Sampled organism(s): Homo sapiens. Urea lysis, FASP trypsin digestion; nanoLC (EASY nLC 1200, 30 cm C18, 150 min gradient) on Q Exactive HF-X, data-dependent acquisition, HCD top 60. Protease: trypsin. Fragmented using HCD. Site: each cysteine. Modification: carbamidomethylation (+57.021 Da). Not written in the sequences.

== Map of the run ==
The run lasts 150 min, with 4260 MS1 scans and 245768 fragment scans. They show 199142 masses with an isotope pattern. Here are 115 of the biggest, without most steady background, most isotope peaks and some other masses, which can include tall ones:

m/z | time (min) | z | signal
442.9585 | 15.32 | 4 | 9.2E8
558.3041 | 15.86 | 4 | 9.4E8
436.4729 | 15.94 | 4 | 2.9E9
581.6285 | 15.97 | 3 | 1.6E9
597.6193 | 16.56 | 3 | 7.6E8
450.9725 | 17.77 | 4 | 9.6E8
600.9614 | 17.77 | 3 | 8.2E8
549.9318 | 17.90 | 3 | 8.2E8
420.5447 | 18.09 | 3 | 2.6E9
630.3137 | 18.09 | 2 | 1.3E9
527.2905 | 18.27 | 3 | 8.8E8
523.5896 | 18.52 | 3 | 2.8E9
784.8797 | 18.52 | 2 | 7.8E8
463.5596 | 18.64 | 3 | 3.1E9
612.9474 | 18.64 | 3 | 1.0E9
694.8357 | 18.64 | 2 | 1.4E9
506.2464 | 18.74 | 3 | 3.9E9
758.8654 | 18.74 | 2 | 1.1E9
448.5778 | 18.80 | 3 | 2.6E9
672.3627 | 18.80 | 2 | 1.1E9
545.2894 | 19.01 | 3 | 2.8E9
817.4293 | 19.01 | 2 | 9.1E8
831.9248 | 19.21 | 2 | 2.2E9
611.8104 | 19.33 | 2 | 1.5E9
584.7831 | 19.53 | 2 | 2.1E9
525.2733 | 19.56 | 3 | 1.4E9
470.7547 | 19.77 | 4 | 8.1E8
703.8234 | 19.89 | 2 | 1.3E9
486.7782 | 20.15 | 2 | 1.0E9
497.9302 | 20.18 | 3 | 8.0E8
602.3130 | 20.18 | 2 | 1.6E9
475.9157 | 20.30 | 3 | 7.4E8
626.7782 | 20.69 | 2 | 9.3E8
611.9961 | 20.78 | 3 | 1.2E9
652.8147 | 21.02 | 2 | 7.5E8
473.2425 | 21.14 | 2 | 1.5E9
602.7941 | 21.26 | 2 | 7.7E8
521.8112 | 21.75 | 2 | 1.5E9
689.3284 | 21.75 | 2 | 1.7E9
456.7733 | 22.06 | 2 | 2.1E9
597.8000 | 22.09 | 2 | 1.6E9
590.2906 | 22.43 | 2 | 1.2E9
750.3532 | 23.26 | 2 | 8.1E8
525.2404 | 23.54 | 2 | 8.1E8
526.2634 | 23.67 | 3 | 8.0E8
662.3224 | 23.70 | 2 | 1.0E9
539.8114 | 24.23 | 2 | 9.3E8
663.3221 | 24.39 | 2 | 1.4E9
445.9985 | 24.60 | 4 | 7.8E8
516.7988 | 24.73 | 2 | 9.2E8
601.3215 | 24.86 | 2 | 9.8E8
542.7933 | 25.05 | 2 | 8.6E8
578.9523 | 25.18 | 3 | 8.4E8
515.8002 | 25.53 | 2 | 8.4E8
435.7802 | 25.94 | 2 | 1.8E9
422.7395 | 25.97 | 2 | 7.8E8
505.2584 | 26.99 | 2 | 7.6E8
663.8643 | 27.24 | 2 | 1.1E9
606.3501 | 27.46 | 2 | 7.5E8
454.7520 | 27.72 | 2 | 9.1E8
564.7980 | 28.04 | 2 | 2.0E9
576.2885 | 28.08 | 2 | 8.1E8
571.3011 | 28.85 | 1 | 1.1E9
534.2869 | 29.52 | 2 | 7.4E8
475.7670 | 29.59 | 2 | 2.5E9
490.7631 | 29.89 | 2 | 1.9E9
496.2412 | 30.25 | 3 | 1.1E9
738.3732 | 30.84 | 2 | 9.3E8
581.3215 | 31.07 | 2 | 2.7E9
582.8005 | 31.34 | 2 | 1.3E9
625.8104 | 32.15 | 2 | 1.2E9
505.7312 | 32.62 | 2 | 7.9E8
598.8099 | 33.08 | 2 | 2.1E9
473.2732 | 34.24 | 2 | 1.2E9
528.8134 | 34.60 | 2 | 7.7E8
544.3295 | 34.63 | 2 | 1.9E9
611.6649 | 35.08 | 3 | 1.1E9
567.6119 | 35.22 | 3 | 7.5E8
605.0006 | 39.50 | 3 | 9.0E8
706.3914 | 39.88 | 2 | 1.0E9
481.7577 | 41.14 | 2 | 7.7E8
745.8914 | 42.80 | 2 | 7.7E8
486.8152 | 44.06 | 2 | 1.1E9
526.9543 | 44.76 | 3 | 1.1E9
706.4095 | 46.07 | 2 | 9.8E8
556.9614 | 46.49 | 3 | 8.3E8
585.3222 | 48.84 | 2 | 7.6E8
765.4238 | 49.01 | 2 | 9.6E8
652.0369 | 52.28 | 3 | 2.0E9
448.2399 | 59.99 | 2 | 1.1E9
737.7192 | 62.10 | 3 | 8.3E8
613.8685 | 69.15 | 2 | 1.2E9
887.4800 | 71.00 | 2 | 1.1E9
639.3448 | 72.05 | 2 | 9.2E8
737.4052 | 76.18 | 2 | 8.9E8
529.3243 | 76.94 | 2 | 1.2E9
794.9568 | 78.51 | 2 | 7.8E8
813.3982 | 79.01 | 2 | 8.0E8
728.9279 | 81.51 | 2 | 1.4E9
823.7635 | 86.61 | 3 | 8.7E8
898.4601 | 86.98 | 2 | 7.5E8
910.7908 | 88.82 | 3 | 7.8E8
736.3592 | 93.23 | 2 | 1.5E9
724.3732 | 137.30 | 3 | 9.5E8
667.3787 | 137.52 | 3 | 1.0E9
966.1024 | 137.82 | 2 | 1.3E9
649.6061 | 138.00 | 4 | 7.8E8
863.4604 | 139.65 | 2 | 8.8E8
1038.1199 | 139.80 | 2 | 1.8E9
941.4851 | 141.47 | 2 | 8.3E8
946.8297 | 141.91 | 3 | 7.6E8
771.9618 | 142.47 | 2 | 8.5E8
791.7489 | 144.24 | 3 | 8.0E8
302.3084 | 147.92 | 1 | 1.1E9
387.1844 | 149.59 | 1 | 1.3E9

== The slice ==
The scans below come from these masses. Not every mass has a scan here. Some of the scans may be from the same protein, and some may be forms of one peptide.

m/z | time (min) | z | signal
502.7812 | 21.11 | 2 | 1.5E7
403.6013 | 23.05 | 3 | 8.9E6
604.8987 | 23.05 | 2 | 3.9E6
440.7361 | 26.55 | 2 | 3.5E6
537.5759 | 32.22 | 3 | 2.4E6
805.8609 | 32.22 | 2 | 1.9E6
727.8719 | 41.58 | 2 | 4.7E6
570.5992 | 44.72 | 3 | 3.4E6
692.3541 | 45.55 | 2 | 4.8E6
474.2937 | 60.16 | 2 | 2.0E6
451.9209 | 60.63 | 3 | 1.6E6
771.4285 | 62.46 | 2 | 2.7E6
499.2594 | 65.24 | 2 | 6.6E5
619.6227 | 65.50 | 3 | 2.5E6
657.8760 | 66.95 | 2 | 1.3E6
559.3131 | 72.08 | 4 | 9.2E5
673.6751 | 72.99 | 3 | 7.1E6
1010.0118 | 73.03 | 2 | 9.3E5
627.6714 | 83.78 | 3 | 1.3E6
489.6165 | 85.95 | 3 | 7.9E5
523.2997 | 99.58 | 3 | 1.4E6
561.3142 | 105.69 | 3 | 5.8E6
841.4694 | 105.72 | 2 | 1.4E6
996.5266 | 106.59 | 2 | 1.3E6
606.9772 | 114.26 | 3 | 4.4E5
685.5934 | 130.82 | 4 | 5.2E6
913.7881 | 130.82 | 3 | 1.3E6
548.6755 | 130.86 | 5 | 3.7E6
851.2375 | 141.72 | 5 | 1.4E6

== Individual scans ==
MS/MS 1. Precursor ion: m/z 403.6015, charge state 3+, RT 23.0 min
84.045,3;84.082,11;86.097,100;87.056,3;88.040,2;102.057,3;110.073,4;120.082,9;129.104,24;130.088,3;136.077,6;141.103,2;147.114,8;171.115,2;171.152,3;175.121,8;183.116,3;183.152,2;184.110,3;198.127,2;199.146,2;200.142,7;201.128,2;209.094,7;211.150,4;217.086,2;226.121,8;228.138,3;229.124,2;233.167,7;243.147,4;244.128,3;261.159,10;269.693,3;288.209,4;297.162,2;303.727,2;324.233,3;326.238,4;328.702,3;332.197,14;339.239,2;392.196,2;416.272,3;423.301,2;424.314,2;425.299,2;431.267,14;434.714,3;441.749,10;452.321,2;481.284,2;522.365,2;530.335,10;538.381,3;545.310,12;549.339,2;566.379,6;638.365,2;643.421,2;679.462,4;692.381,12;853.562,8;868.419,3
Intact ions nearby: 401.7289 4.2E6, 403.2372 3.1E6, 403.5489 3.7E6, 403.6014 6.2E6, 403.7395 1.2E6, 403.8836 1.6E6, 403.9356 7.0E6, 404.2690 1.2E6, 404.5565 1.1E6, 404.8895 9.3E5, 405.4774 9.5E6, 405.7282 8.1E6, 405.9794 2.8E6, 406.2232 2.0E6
Putative peptide: INKPLIVVANK
How sure: 99%
Identified fragments:
  86.097 immonium L/I
  129.104 y_1-H2O
  431.267 y_4
  332.197 y_3
  84.082 immonium K-NH3
  530.335 y_5
  261.159 y_2
  147.114 y_1
  853.562 y_8
  200.142 a_2
  566.379 b_5
  243.147 y_2-H2O
  679.462 b_6
  171.152 internal-VV-CO
  130.088 y_1-NH3
  87.056 immonium N
  324.233 internal-PLI
  228.138 b_2
  538.381 a_5
  199.146 internal-VV
  643.421 y_6
  423.301 internal-PLIV
  171.115 internal-VA

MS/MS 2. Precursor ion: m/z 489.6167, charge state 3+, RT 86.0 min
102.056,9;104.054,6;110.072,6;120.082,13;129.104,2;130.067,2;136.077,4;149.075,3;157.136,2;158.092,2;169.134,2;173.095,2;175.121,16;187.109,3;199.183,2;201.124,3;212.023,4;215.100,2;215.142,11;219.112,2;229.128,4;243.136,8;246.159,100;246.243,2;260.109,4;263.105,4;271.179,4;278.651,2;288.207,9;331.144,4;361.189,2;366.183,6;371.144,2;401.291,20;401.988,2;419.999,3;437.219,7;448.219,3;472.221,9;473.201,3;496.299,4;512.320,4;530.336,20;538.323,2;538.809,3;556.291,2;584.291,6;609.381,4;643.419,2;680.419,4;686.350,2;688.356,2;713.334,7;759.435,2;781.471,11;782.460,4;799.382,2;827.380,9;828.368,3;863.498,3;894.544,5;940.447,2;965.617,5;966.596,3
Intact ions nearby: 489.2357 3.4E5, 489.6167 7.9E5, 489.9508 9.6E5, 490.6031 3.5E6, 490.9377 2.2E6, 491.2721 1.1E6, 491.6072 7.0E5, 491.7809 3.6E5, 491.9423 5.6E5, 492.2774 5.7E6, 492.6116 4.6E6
Putative peptide: IEMQAITALAHLR
How sure: 99%
Identified fragments:
  175.121 y_1
  781.471 y_7
  215.142 a_2
  102.056 immonium E
  288.207 y_2
  243.136 b_2
  104.054 immonium M
  110.072 immonium H
  894.544 y_8
  496.299 y_4
  331.144 internal-MQA
  680.419 y_6
  609.381 y_5
  271.179 y_2-NH3
  538.809 y_10-NH3²⁺
  158.092 y_1-NH3
  686.350 b_6
  538.323 y_10-H2O²⁺

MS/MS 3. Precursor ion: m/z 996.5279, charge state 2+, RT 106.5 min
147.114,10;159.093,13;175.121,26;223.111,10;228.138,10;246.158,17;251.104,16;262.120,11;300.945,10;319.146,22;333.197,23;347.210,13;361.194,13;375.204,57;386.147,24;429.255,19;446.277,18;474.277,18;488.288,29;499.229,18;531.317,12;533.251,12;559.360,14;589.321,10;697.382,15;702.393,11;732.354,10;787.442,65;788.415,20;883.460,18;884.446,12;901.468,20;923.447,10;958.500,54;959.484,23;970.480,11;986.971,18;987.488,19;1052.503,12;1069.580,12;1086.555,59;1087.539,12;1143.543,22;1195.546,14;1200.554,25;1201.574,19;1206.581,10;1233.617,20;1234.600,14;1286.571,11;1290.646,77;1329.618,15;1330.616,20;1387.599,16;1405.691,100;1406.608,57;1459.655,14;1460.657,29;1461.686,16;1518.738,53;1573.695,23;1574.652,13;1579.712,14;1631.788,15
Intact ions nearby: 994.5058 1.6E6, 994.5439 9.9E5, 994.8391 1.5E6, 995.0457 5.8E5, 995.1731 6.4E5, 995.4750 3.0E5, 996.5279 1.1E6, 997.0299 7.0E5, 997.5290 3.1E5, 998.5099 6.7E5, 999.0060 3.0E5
Putative peptide: VGGFLLDGFQGNPTTLEAR
How sure: 99%
Identified fragments:
  1405.691 y_13
  1290.646 y_12
  787.442 y_7
  1086.555 y_10
  375.204 y_3
  958.500 y_9
  1518.738 y_14
  488.288 y_4
  175.121 y_1
  333.197 a_4
  1233.617 y_11
  901.468 y_8
  883.460 y_8-H2O
  474.277 b_5
  446.277 a_5
  246.158 y_2
  361.194 b_4
  884.446 y_8-NH3
  262.120 internal-GGF
  702.393 b_7
  589.321 y_5

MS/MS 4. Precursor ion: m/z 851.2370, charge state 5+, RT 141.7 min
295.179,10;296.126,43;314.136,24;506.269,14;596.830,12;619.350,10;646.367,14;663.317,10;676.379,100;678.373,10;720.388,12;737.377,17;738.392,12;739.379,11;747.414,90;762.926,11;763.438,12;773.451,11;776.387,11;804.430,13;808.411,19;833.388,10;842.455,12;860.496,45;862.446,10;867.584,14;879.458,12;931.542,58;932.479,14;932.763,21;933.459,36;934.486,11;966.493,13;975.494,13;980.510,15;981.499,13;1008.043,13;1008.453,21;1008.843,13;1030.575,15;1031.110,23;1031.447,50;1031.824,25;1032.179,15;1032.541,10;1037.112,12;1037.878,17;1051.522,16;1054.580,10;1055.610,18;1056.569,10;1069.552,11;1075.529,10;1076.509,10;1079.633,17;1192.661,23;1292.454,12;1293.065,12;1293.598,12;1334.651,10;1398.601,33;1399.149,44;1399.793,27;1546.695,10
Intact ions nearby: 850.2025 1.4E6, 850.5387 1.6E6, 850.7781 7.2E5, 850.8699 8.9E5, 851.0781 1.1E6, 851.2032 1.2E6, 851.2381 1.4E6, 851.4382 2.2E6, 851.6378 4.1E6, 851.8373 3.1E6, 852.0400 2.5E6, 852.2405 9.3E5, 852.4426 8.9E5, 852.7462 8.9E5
Putative peptide: LVSAQFPIDHFTHIFIDEAGHCMEPESLVAIAGLMEVK
How sure: 60%
Runners-up: something unlisted - 40%
Identified fragments:
  676.379 y_6
  747.414 y_7
  931.542 y_9
  860.496 y_8
  296.126 internal-PES-H2O
  314.136 internal-PES
  932.763 b_24³⁺
  506.269 y_4
  646.367 b_6
  738.392 b_13-H2O²⁺
  720.388 y_14-NH3²⁺
  619.350 y_5
  1546.695 b_27-NH3²⁺

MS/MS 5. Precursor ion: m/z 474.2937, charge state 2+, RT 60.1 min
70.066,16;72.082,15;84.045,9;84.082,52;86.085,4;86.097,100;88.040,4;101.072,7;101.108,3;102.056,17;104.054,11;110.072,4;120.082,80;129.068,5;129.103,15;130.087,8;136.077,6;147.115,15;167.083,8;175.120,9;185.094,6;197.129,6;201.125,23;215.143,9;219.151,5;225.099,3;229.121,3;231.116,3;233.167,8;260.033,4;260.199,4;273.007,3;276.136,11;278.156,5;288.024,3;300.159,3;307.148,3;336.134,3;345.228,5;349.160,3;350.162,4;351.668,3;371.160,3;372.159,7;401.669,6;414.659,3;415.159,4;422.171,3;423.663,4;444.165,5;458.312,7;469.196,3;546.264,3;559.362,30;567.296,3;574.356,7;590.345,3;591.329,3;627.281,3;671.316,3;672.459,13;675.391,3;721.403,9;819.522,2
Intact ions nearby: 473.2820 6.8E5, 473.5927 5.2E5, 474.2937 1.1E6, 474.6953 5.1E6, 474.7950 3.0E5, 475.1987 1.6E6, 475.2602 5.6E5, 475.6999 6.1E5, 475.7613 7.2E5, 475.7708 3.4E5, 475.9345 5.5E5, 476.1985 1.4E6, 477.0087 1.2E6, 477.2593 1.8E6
Putative peptide: GAFITLVAR
How sure: 80%
Runners-up: something unlisted - 20%
Identified fragments:
  86.097 immonium L/I
  120.082 immonium F
  559.362 y_5
  72.082 immonium V
  672.459 y_6
  276.136 b_3
  215.143 internal-IT
  175.120 y_1
  101.072 a_2
  458.312 y_4
  197.129 internal-IT-H2O
  129.068 b_2
  345.228 y_3
  819.522 y_7

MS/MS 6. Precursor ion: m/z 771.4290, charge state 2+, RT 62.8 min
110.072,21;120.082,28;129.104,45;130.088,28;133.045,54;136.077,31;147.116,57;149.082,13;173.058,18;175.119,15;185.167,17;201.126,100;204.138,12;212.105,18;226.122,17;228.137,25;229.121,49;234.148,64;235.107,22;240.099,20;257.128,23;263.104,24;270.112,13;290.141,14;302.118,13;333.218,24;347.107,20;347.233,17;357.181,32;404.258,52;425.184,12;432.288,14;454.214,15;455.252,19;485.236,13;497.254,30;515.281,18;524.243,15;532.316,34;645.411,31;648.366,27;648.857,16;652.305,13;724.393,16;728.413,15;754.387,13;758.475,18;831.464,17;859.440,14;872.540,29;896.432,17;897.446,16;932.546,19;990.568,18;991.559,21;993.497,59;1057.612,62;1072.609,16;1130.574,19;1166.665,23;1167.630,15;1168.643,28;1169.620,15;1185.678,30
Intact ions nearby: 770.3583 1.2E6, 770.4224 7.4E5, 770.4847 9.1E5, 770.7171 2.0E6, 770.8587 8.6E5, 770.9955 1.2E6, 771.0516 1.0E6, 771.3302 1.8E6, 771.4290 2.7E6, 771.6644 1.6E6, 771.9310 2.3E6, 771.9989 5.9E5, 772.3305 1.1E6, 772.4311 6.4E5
Putative peptide: DLQQGQNLLQGLSK
How sure: 99%
Identified fragments:
  201.126 a_2
  234.148 y_2
  1057.612 y_10
  147.116 y_1
  404.258 y_4
  229.121 b_2
  129.104 y_1-H2O
  532.316 y_5
  357.181 b_3
  1185.678 y_11
  872.540 y_8
  1168.643 y_11-NH3
  130.088 y_1-NH3
  648.366 y_12-H2O²⁺
  228.137 internal-NL
  257.128 internal-QQ
  758.475 y_7
  515.281 y_5-NH3
  347.233 y_3
  897.446 b_8
  648.857 y_12-NH3²⁺
  652.305 b_6-H2O
  485.236 b_4

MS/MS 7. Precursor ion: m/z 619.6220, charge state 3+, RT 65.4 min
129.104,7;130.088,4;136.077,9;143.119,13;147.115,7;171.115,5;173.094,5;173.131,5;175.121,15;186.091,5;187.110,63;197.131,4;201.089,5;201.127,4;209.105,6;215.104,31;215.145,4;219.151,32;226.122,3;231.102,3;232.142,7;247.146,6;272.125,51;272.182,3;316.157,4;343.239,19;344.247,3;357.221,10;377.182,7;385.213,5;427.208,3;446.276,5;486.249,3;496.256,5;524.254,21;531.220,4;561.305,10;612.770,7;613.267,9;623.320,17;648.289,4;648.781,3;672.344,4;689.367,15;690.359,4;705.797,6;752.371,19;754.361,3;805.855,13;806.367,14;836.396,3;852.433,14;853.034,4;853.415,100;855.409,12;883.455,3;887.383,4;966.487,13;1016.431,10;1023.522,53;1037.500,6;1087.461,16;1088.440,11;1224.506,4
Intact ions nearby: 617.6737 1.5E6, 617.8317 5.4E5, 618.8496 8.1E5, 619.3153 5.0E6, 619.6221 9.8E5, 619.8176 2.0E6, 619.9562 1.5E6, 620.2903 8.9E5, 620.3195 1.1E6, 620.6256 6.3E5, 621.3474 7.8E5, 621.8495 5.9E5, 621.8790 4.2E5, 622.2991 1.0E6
Putative peptide: FVSIDAHAEECFFER
How sure: 99%
Identified fragments:
  219.151 a_2
  752.371 b_7-H2O
  1087.461 y_8
  175.121 y_1
  805.855 y_13²⁺
  855.409 y_14²⁺
  1016.431 y_7
  613.267 y_9²⁺ isotope
  612.770 y_9²⁺
  247.146 b_2
  705.797 y_11²⁺
  648.289 y_10²⁺
  887.383 y_6
  1224.506 y_9
  226.122 y_3²⁺

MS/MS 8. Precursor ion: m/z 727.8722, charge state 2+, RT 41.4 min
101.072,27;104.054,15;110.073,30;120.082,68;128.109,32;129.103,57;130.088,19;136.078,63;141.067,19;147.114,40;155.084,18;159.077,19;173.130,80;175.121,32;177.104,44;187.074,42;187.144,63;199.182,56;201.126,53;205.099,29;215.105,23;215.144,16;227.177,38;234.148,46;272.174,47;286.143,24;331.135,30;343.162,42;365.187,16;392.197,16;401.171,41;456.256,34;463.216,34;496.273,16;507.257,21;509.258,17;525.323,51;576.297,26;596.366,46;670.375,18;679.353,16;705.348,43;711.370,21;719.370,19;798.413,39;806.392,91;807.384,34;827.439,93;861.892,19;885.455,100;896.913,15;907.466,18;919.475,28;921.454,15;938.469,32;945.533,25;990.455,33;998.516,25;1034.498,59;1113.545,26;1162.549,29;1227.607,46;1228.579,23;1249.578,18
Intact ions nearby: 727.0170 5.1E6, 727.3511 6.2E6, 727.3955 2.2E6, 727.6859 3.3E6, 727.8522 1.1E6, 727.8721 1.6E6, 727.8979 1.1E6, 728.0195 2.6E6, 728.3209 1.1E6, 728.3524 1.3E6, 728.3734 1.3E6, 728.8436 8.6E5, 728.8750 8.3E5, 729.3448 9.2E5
Putative peptide: ADVDVQPYAFTTK
How sure: 99%
Identified fragments:
  827.439 y_7
  120.082 immonium F
  136.078 immonium Y
  129.103 y_1-H2O
  187.074 b_2
  343.162 internal-DVQ
  401.171 b_4
  147.114 y_1
  938.469 y_8-NH3
  101.072 immonium Q
  576.297 y_10-H2O²⁺
  286.143 b_3
  159.077 a_2
  130.088 y_1-NH3

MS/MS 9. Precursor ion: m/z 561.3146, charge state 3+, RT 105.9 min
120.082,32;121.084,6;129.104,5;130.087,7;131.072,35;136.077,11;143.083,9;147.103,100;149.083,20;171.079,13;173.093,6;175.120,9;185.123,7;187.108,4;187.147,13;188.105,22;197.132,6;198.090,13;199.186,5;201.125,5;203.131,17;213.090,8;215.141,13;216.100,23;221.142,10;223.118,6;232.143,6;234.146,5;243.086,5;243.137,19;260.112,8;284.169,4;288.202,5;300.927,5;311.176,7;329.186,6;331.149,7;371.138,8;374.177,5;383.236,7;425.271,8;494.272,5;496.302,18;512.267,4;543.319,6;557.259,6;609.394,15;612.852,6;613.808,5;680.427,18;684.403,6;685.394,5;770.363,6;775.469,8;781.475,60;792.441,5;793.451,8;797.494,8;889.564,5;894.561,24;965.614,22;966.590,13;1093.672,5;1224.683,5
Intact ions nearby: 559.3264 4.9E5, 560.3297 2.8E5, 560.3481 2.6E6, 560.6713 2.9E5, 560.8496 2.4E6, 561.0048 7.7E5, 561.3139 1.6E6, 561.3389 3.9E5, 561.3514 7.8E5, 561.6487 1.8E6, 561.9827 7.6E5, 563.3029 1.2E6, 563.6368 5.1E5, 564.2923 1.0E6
Compared with scan 2, this peptide measures about 215.09 Da heavier. The peaks in common include that scan's y_1, y_2, y_4, y_5, y_6, y_7 and y_8.
Putative peptide: NTIEMQAITALAHLR
How sure: 99%
Identified fragments:
  781.475 y_7
  894.561 y_8
  216.100 b_2
  188.105 a_2
  680.427 y_6
  496.302 y_4
  609.394 y_5
  198.090 b_2-H2O
  175.120 y_1
  311.176 b_3-H2O
  612.852 y_11²⁺
  770.363 b_7-H2O
  329.186 b_3
  374.177 internal-IEM
  288.202 y_2

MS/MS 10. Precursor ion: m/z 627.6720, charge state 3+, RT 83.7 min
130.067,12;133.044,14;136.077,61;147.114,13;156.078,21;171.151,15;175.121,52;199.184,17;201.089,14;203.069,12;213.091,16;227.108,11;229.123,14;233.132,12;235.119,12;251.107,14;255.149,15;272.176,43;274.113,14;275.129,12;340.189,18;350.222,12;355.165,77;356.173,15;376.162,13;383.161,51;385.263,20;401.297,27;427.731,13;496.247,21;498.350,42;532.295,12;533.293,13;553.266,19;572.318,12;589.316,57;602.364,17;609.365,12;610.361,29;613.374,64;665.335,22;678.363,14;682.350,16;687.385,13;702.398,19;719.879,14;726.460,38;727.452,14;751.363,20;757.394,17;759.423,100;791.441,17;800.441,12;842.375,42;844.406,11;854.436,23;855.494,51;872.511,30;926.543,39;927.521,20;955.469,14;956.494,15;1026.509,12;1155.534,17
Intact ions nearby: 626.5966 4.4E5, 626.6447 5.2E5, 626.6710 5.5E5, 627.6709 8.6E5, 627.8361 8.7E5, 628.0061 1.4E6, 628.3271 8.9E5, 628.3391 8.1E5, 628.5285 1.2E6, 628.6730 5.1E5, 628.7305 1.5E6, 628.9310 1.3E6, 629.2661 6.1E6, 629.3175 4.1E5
Putative peptide: VIHNSMCIAEIDLIPR
How sure: 99%
Identified fragments:
  613.374 y_5
  175.121 y_1
  272.176 y_2
  498.350 y_4
  842.375 b_7
  926.543 y_8
  726.460 y_6
  385.263 y_3
  757.394 y_13-H2O²⁺
  1155.534 b_10
  682.350 b_6
  255.149 y_2-NH3
  955.469 b_8
  133.044 immonium C(cam)
  533.293 b_5-H2O
  350.222 b_3
  1026.509 b_9

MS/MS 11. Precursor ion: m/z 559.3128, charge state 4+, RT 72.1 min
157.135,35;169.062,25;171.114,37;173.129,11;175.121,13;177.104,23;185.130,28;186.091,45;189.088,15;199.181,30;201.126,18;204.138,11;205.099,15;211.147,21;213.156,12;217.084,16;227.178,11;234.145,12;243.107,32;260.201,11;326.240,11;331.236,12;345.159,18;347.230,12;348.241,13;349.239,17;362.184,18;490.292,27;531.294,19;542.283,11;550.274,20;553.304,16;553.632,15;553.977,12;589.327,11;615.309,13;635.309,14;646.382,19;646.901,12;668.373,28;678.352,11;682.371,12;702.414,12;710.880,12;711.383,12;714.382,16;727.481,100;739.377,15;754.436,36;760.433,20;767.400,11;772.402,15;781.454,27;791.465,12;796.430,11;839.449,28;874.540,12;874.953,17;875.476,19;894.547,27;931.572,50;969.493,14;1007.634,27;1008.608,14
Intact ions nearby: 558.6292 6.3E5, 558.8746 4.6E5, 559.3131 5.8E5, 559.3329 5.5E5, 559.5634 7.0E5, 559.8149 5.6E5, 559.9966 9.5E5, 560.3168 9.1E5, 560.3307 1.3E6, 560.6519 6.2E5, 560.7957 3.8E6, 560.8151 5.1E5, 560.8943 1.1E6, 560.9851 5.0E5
Putative peptide: LALSTASGLAHLHMEIVGTQGK
How sure: 75%
Runners-up: something unlisted - 25%
Identified fragments:
  157.135 a_2
  185.130 b_2
  839.449 y_16²⁺
  550.274 y_10²⁺
  874.953 y_17²⁺
  711.383 y_13²⁺ isotope
  710.880 y_13²⁺
  702.414 y_7
  767.400 y_14²⁺
  589.327 y_6
  204.138 y_2

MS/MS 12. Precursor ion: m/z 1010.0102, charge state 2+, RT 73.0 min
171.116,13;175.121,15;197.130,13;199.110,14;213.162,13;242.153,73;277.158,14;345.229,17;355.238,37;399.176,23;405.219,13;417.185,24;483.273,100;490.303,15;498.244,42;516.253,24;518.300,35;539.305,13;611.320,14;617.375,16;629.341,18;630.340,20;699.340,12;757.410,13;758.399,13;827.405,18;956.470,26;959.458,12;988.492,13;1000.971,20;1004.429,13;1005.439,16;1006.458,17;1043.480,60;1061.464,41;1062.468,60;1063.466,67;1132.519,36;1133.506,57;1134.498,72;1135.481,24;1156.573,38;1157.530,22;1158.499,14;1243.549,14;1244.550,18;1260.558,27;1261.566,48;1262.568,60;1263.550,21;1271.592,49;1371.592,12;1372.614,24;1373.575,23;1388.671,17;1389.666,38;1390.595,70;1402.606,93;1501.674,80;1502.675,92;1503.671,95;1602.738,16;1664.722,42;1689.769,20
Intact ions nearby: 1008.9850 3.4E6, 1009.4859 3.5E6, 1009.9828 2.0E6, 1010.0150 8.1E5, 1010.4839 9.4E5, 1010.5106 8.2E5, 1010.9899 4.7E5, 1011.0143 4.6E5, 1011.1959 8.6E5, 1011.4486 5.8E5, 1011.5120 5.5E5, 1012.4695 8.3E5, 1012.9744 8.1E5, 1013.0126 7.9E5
Putative peptide: AAVLYVMDLSEQCGHGLR
How sure: 99%
Identified fragments:
  1503.671 y_13 2nd isotope
  1402.606 y_12
  1502.675 y_13 isotope
  1501.674 y_13
  242.153 b_3
  1043.480 y_9
  1271.592 y_11
  1156.573 y_10
  355.238 b_4
  518.300 b_5
  827.405 y_7
  345.229 y_3
  617.375 b_6
  175.121 y_1
  539.305 y_5
  699.340 y_6
Looks chimeric with: TPMSVLQQAGGSMMDGPGPR (2+, m/z 1008.98): b_2 199.110, b_4 417.185, y_5 483.273, b_5 516.253, b_6 629.341, y_11 1061.464, y_13 1260.558

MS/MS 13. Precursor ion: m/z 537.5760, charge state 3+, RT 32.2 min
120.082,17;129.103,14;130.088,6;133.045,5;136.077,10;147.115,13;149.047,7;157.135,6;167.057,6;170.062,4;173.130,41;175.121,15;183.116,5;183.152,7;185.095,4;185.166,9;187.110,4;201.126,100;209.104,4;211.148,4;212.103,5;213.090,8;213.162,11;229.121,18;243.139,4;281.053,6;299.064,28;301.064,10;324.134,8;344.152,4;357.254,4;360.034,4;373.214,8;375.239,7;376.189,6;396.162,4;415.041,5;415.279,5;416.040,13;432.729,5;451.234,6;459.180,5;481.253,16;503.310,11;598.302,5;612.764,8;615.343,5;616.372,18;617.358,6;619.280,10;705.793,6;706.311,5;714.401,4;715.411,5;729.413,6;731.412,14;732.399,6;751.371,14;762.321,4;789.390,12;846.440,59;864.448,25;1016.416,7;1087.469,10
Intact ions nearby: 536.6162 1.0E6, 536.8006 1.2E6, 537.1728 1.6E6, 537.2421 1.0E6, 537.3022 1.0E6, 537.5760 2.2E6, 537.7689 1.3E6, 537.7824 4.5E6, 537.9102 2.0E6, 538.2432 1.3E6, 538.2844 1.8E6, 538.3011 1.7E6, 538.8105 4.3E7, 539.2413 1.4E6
Compared with scan 7, the neutral mass is about 246.14 Da lighter. Shared peaks include scan 7's y_1, y_7, y_8, y_9²⁺ and y_11²⁺.
Putative peptide: SIDAHAEECFFER
How sure: 99%
Identified fragments:
  201.126 b_2
  173.130 a_2
  120.082 immonium F
  175.121 y_1
  1087.469 y_8
  612.764 y_9²⁺
  324.134 internal-DAH
  1016.416 y_7
  705.793 y_11²⁺
  451.234 y_3
  598.302 y_4
  183.116 b_2-H2O
  133.045 immonium C(cam)
  706.311 b_7-H2O

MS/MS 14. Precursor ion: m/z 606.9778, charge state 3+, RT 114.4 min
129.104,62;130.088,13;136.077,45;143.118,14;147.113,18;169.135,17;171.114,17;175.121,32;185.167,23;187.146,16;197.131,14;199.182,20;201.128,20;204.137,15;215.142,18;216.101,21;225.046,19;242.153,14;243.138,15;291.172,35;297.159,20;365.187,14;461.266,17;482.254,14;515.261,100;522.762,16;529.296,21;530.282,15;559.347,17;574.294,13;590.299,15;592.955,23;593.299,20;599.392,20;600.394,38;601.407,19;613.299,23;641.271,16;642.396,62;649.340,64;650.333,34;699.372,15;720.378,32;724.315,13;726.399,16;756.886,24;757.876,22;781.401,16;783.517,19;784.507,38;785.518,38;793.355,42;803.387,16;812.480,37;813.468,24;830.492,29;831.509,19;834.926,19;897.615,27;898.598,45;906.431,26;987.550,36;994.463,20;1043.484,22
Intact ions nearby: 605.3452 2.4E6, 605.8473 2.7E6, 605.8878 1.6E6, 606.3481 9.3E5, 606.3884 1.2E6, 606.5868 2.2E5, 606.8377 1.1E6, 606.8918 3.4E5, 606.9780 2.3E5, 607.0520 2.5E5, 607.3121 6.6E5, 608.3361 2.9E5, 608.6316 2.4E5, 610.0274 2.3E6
Putative peptide: LGPVDMLVNCAGMAVSGK
How sure: 99%
Identified fragments:
  649.340 y_7
  129.104 y_1-H2O
  291.172 y_3
  720.378 y_8
  613.299 b_6
  994.463 y_10
  147.113 y_1
  461.266 y_5
  171.114 b_2
  726.399 b_7
  204.137 y_2
  482.254 b_5
  143.118 a_2
  130.088 y_1-NH3
  574.294 y_6-H2O

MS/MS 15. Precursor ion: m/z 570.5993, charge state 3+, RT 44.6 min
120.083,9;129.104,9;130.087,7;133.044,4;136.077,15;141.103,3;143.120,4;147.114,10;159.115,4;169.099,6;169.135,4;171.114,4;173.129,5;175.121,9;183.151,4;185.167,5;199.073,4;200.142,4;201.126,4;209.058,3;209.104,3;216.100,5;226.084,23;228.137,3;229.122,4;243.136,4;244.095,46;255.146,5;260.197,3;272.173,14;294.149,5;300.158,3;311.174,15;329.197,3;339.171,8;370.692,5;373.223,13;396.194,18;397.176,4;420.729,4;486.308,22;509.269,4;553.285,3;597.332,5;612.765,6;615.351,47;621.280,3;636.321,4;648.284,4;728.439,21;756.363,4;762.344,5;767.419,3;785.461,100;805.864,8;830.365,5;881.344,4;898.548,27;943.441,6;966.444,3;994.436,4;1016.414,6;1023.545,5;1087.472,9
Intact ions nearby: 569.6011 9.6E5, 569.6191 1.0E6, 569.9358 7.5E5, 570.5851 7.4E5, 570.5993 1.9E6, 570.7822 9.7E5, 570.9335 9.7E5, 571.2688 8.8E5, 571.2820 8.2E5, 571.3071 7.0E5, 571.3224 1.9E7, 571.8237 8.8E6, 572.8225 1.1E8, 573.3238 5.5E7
Relative to scan 13, this peptide measures about 99.07 Da heavier. Recurring here: scan 13's y_1, y_7, y_8 and y_9²⁺.
Putative peptide: VSIDAHAEECFFER
How sure: 90%
Identified fragments:
  175.121 y_1
  1087.472 y_8
  120.083 immonium F
  805.864 y_13²⁺
  612.765 y_9²⁺
  169.099 b_2-H2O
  1016.414 y_7
  762.344 y_12²⁺
  159.115 a_2
  648.284 y_10²⁺
  133.044 immonium C(cam)
  621.280 b_11-H2O²⁺

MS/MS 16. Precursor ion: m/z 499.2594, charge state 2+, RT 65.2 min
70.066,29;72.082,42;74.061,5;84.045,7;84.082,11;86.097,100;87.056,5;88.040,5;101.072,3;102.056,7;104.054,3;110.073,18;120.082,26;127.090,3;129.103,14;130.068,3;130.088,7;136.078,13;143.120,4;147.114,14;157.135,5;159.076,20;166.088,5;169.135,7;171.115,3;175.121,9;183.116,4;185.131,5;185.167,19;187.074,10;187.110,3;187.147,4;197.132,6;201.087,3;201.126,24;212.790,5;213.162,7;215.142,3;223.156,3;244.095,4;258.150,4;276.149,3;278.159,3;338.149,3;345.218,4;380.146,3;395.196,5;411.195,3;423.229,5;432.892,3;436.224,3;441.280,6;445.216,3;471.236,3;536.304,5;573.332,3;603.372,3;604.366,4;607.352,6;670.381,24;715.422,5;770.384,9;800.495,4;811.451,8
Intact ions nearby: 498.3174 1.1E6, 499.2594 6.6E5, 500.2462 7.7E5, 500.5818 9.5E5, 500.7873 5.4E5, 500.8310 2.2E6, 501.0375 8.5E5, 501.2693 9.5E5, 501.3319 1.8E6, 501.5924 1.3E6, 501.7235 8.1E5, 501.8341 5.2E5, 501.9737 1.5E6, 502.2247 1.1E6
Putative peptide: DAGFALFEK
How sure: 85%
Runners-up: something unlisted - 15%
Identified fragments:
  86.097 immonium L/I
  120.082 immonium F
  159.076 a_2
  147.114 y_1
  129.103 y_1-H2O
  84.082 immonium K-NH3
  187.074 b_2
  811.451 y_7
  130.088 y_1-NH3
  102.056 immonium E
  84.045 immonium E-H2O
  607.352 y_5
  88.040 a_1
  423.229 y_3
  244.095 b_3
  258.150 y_2-H2O

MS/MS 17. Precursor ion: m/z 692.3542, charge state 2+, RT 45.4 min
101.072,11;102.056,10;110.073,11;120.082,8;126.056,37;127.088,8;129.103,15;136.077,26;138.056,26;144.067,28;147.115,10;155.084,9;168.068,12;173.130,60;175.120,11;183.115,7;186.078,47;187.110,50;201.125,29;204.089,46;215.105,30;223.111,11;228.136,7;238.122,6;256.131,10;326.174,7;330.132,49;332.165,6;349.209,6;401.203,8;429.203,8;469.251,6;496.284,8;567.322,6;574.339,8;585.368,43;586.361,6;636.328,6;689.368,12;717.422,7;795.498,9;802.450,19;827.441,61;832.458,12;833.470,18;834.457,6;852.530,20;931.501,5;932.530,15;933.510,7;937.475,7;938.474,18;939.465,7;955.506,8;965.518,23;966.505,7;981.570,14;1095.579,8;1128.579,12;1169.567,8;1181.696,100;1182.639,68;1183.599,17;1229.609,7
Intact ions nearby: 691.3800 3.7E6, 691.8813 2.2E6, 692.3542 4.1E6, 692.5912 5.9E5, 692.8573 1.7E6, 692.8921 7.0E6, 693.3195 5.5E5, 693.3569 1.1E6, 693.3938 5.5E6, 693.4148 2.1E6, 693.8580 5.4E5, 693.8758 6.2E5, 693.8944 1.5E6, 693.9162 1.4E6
Against scan 8, this peptide measures about 71.04 Da lighter. Shared peaks include that scan's y_1 and y_7. Shifted by that mass: that scan's b_3 to 215.105 (b_2 here), b_4 to 330.132 (b_3 here).
Putative peptide: DVDVQPYAFTTK
How sure: 99%
Identified fragments:
  827.441 y_7
  187.110 a_2
  330.132 b_3
  215.105 b_2
  136.077 immonium Y
  938.474 y_8-NH3
  129.103 y_1-H2O
  101.072 immonium Q
  147.115 y_1
  120.082 immonium F
  955.506 y_8
  496.284 y_4
  429.203 b_4
  937.475 y_8-H2O
  567.322 y_5
  349.209 y_3
  332.165 internal-PYA
  469.251 y_8-H2O²⁺

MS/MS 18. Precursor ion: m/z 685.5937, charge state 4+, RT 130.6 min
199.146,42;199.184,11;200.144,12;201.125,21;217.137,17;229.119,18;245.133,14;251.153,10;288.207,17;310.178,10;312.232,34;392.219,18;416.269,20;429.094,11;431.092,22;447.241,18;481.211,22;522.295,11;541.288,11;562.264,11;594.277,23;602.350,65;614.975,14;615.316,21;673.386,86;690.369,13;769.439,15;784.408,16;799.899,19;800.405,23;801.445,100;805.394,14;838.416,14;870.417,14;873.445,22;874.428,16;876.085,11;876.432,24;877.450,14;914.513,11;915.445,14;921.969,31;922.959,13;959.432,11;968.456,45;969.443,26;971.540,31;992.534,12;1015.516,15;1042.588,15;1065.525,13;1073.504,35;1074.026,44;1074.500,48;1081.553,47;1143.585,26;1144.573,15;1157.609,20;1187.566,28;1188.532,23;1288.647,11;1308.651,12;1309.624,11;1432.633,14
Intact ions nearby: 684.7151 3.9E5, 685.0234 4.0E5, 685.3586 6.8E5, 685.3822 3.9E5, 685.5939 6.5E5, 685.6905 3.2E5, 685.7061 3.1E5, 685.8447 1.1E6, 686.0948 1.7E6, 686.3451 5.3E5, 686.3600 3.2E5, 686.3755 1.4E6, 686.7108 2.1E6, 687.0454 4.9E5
Putative peptide: LDDIHPFYADLMNILYDKDHYK
How sure: 99%
Identified fragments:
  1081.553 y_8
  968.456 y_7
  1073.504 y_17²⁺
  1187.566 b_10
  594.277 b_5
  481.211 internal-DDIH
  201.125 a_2
  447.241 y_3
  229.119 b_2
  838.416 b_7
  805.394 y_6
  877.450 b_15-H2O²⁺
  690.369 y_5
  1308.651 y_10
  876.085 y_21³⁺
  562.264 y_4
  310.178 y_2
Looks chimeric with: VVLLSQEMDAGLQAWQLR (3+, m/z 686.37): b_2 199.146, y_2 288.207, b_3 312.232, y_5 673.386, y_6 801.445, b_9 1015.516, y_9 1042.588, b_11 1143.585, y_10 1157.609

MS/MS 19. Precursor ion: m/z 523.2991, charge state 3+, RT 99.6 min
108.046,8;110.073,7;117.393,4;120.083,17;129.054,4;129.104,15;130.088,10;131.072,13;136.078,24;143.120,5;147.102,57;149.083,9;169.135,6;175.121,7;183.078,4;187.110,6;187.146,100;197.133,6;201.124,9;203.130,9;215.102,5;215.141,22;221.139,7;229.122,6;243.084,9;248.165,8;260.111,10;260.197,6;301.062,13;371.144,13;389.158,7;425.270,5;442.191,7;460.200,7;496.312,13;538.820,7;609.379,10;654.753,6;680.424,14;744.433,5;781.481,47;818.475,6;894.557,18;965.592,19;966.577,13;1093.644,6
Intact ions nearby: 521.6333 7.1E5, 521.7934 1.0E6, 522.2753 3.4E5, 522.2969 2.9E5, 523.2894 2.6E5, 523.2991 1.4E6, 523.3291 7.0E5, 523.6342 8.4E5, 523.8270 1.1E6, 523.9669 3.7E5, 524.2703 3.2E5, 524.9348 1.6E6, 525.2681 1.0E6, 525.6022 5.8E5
Against scan 2, this peptide measures about 101.05 Da heavier. Shared peaks include that scan's y_1, y_5, y_6, y_7 and y_8.
Putative peptide: TIEMQAITALAHLR
How sure: 99%
Identified fragments:
  187.146 a_2
  781.481 y_7
  215.141 b_2
  965.592 y_9
  894.557 y_8
  680.424 y_6
  609.379 y_5
  538.820 y_10-NH3²⁺
  110.073 immonium H
  175.121 y_1
  1093.644 y_10
  197.133 b_2-H2O
  425.270 y_3

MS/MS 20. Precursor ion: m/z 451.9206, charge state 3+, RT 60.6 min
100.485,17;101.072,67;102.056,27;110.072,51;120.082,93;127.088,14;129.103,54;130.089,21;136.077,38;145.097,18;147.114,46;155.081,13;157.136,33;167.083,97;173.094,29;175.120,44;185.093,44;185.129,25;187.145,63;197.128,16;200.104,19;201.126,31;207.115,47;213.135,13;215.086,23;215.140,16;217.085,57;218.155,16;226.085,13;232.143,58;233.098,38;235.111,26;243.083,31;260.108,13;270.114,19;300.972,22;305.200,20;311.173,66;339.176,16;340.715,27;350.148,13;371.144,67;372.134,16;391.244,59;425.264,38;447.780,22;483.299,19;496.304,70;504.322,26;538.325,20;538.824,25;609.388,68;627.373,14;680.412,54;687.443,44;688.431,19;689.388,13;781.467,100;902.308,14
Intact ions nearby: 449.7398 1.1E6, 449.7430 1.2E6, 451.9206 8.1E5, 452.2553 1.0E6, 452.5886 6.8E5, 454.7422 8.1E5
Relative to scan 2, the neutral mass is about 113.09 Da lighter. Recurring here: that scan's y_1, y_4, y_5, y_6 and y_7.
Putative peptide: EMQAITALAHLR
How sure: 99%
Identified fragments:
  781.467 y_7
  496.304 y_4
  609.388 y_5
  101.072 immonium Q
  371.144 b_3-H2O
  391.244 y_7²⁺
  680.412 y_6
  110.072 immonium H
  175.120 y_1
  233.098 a_2
  425.264 y_3
  243.083 b_2-H2O
  102.056 a_1
  340.715 y_6²⁺
  538.824 y_10-NH3²⁺
  447.780 y_8²⁺
  538.325 y_10-H2O²⁺
  305.200 y_5²⁺
  483.299 y_9²⁺
  213.135 y_3²⁺

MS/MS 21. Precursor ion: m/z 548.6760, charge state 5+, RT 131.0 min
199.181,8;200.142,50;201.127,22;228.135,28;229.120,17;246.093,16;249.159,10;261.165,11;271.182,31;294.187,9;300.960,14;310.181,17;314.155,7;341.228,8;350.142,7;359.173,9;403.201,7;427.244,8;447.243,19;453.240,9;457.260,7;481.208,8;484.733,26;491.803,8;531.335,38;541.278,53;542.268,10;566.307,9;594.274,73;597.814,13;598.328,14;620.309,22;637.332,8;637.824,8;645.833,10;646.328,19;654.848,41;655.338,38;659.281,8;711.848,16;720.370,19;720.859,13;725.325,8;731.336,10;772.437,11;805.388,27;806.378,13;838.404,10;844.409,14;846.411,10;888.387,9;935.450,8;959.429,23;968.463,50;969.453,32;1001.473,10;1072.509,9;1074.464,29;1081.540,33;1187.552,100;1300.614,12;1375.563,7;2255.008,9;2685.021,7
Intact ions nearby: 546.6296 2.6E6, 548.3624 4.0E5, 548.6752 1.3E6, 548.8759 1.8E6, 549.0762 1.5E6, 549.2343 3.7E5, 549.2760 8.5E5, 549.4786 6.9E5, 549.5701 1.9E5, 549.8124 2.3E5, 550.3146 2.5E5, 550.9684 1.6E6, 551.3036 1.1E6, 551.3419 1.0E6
Same neutral mass as scan 18, in a different charge state and at about the same time. Recurring here: scan 18's b_2, b_7, b_10, y_2, y_3, y_6, y_7 and y_8.
Putative peptide: LDDIHPFYADLMNILYDKDHYK
How sure: 99%
Identified fragments:
  1187.552 b_10
  594.274 b_10²⁺
  541.278 y_8²⁺
  968.463 y_7
  200.142 internal-NI-CO
  654.848 y_10²⁺
  1081.540 y_8
  228.135 internal-NI
  805.388 y_6
  484.733 y_7²⁺
  201.127 a_2
  447.243 y_3
  646.328 y_10-NH3²⁺
  720.370 y_11²⁺
  229.120 b_2
  310.181 y_2
  246.093 internal-MN
  711.848 y_11-NH3²⁺
  597.814 y_9²⁺
  1300.614 b_11
  838.404 b_7
  1001.473 b_8
  645.833 y_10-H2O²⁺
  1072.509 b_9
  481.208 internal-DDIH
  403.201 y_6²⁺

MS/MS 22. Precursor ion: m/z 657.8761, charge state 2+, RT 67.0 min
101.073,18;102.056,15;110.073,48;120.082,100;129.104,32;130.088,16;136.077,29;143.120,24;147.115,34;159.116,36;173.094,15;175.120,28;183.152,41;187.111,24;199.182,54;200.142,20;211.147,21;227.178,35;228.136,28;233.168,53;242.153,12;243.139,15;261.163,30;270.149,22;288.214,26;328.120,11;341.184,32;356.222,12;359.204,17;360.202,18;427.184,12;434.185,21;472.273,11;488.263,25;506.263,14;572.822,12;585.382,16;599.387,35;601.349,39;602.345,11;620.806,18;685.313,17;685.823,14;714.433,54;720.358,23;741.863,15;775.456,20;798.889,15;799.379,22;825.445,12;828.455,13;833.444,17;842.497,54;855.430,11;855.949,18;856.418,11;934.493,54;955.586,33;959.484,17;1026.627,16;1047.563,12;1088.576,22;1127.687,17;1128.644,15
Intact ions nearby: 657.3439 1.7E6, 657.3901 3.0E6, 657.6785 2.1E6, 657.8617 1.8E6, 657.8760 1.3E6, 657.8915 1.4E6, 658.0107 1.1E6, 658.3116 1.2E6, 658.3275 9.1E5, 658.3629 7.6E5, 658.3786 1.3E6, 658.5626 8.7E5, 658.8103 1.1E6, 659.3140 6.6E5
Putative peptide: GLPITITESDIR
How sure: 90%
Identified fragments:
  934.493 y_8
  175.120 y_1
  143.120 a_2
  720.358 y_6
  833.444 y_7
  102.056 immonium E
  572.822 y_10²⁺

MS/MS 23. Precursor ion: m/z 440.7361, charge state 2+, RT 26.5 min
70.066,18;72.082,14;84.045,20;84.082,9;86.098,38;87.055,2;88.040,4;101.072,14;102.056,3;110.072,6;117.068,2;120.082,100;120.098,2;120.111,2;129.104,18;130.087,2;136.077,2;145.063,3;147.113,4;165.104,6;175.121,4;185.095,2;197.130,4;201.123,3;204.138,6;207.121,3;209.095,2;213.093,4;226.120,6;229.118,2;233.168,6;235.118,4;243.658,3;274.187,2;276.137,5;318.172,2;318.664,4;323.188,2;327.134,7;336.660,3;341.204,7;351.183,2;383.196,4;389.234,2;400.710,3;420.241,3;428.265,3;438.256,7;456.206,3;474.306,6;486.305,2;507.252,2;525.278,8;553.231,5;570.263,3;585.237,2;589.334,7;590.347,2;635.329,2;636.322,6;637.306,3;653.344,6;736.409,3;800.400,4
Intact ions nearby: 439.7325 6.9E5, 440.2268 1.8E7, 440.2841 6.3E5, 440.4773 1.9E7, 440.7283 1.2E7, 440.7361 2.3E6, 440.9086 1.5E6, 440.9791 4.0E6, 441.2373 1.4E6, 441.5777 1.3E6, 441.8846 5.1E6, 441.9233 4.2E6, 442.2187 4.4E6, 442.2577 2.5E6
Putative peptide: GSFDSIVR
How sure: 55%
Runners-up: something unlisted - 45%
Identified fragments:
  120.082 immonium F
  86.098 immonium L/I
  72.082 immonium V
  589.334 y_5
  474.306 y_4
  175.121 y_1
  88.040 immonium D
  201.123 internal-SI
  145.063 b_2
  736.409 y_6
  274.187 y_2
  117.068 a_2

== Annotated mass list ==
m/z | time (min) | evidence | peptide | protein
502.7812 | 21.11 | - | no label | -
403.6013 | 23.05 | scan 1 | INKPLIVVANK | GTPBP4
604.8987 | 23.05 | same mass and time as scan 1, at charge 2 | INKPLIVVANK | GTPBP4
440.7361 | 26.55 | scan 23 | GSFDSIVR (uncertain) | KDSR, if the peptide is right
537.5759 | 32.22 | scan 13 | SIDAHAEECFFER | TMED2
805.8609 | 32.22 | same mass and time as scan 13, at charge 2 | SIDAHAEECFFER | TMED2
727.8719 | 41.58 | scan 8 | ADVDVQPYAFTTK | GTPBP4
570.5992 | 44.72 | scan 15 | VSIDAHAEECFFER | TMED2
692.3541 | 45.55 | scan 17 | DVDVQPYAFTTK | GTPBP4
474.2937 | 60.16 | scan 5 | GAFITLVAR (uncertain) | KDSR, if the peptide is right
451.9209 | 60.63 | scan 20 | EMQAITALAHLR | GTPBP4
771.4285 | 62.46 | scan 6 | DLQQGQNLLQGLSK | MOV10
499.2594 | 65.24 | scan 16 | DAGFALFEK | RBM5
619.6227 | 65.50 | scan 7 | FVSIDAHAEECFFER | TMED2
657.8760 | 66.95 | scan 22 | GLPITITESDIR | RBM5
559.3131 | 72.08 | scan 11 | LALSTASGLAHLHMEIVGTQGK (uncertain) | TGFBR1, if the peptide is right
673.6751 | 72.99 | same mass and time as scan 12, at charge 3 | AAVLYVMDLSEQCGHGLR | GTPBP4
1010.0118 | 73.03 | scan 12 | AAVLYVMDLSEQCGHGLR | GTPBP4
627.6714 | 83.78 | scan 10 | VIHNSMCIAEIDLIPR | TGFBR1
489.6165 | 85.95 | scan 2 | IEMQAITALAHLR | GTPBP4
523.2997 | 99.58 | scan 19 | TIEMQAITALAHLR | GTPBP4
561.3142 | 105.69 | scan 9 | NTIEMQAITALAHLR | GTPBP4
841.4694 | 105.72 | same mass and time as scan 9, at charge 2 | NTIEMQAITALAHLR | GTPBP4
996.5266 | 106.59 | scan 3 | VGGFLLDGFQGNPTTLEAR | QTRT2
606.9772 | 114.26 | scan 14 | LGPVDMLVNCAGMAVSGK | KDSR
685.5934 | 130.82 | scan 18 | LDDIHPFYADLMNILYDKDHYK | GTPBP4
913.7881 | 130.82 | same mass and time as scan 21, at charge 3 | LDDIHPFYADLMNILYDKDHYK | GTPBP4
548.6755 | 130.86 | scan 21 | LDDIHPFYADLMNILYDKDHYK | GTPBP4
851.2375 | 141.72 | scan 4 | LVSAQFPIDHFTHIFIDEAGHCMEPESLVAIAGLMEVK (uncertain) | MOV10, if the peptide is right

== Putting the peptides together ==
- Scans 1, 2, 8, 9, 12, 17, 18, 19, 20 and 21: 9 peptides of GTP-binding protein 4 (GTPBP4, Q9BZE4). These scans cover residues 72-93, 191-203, 234-266 and 280-290 of its 634 residues.
- Scans 7, 13 and 15: 3 peptides of Transmembrane emp24 domain-containing protein 2 (TMED2, Q15363). These scans cover residues 22-36 of its 201 residues.
- Scans 16 and 22: 2 peptides of RNA-binding protein 5 (RBM5, P52756). These scans cover residues 104-115 and 580-588 of its 815 residues.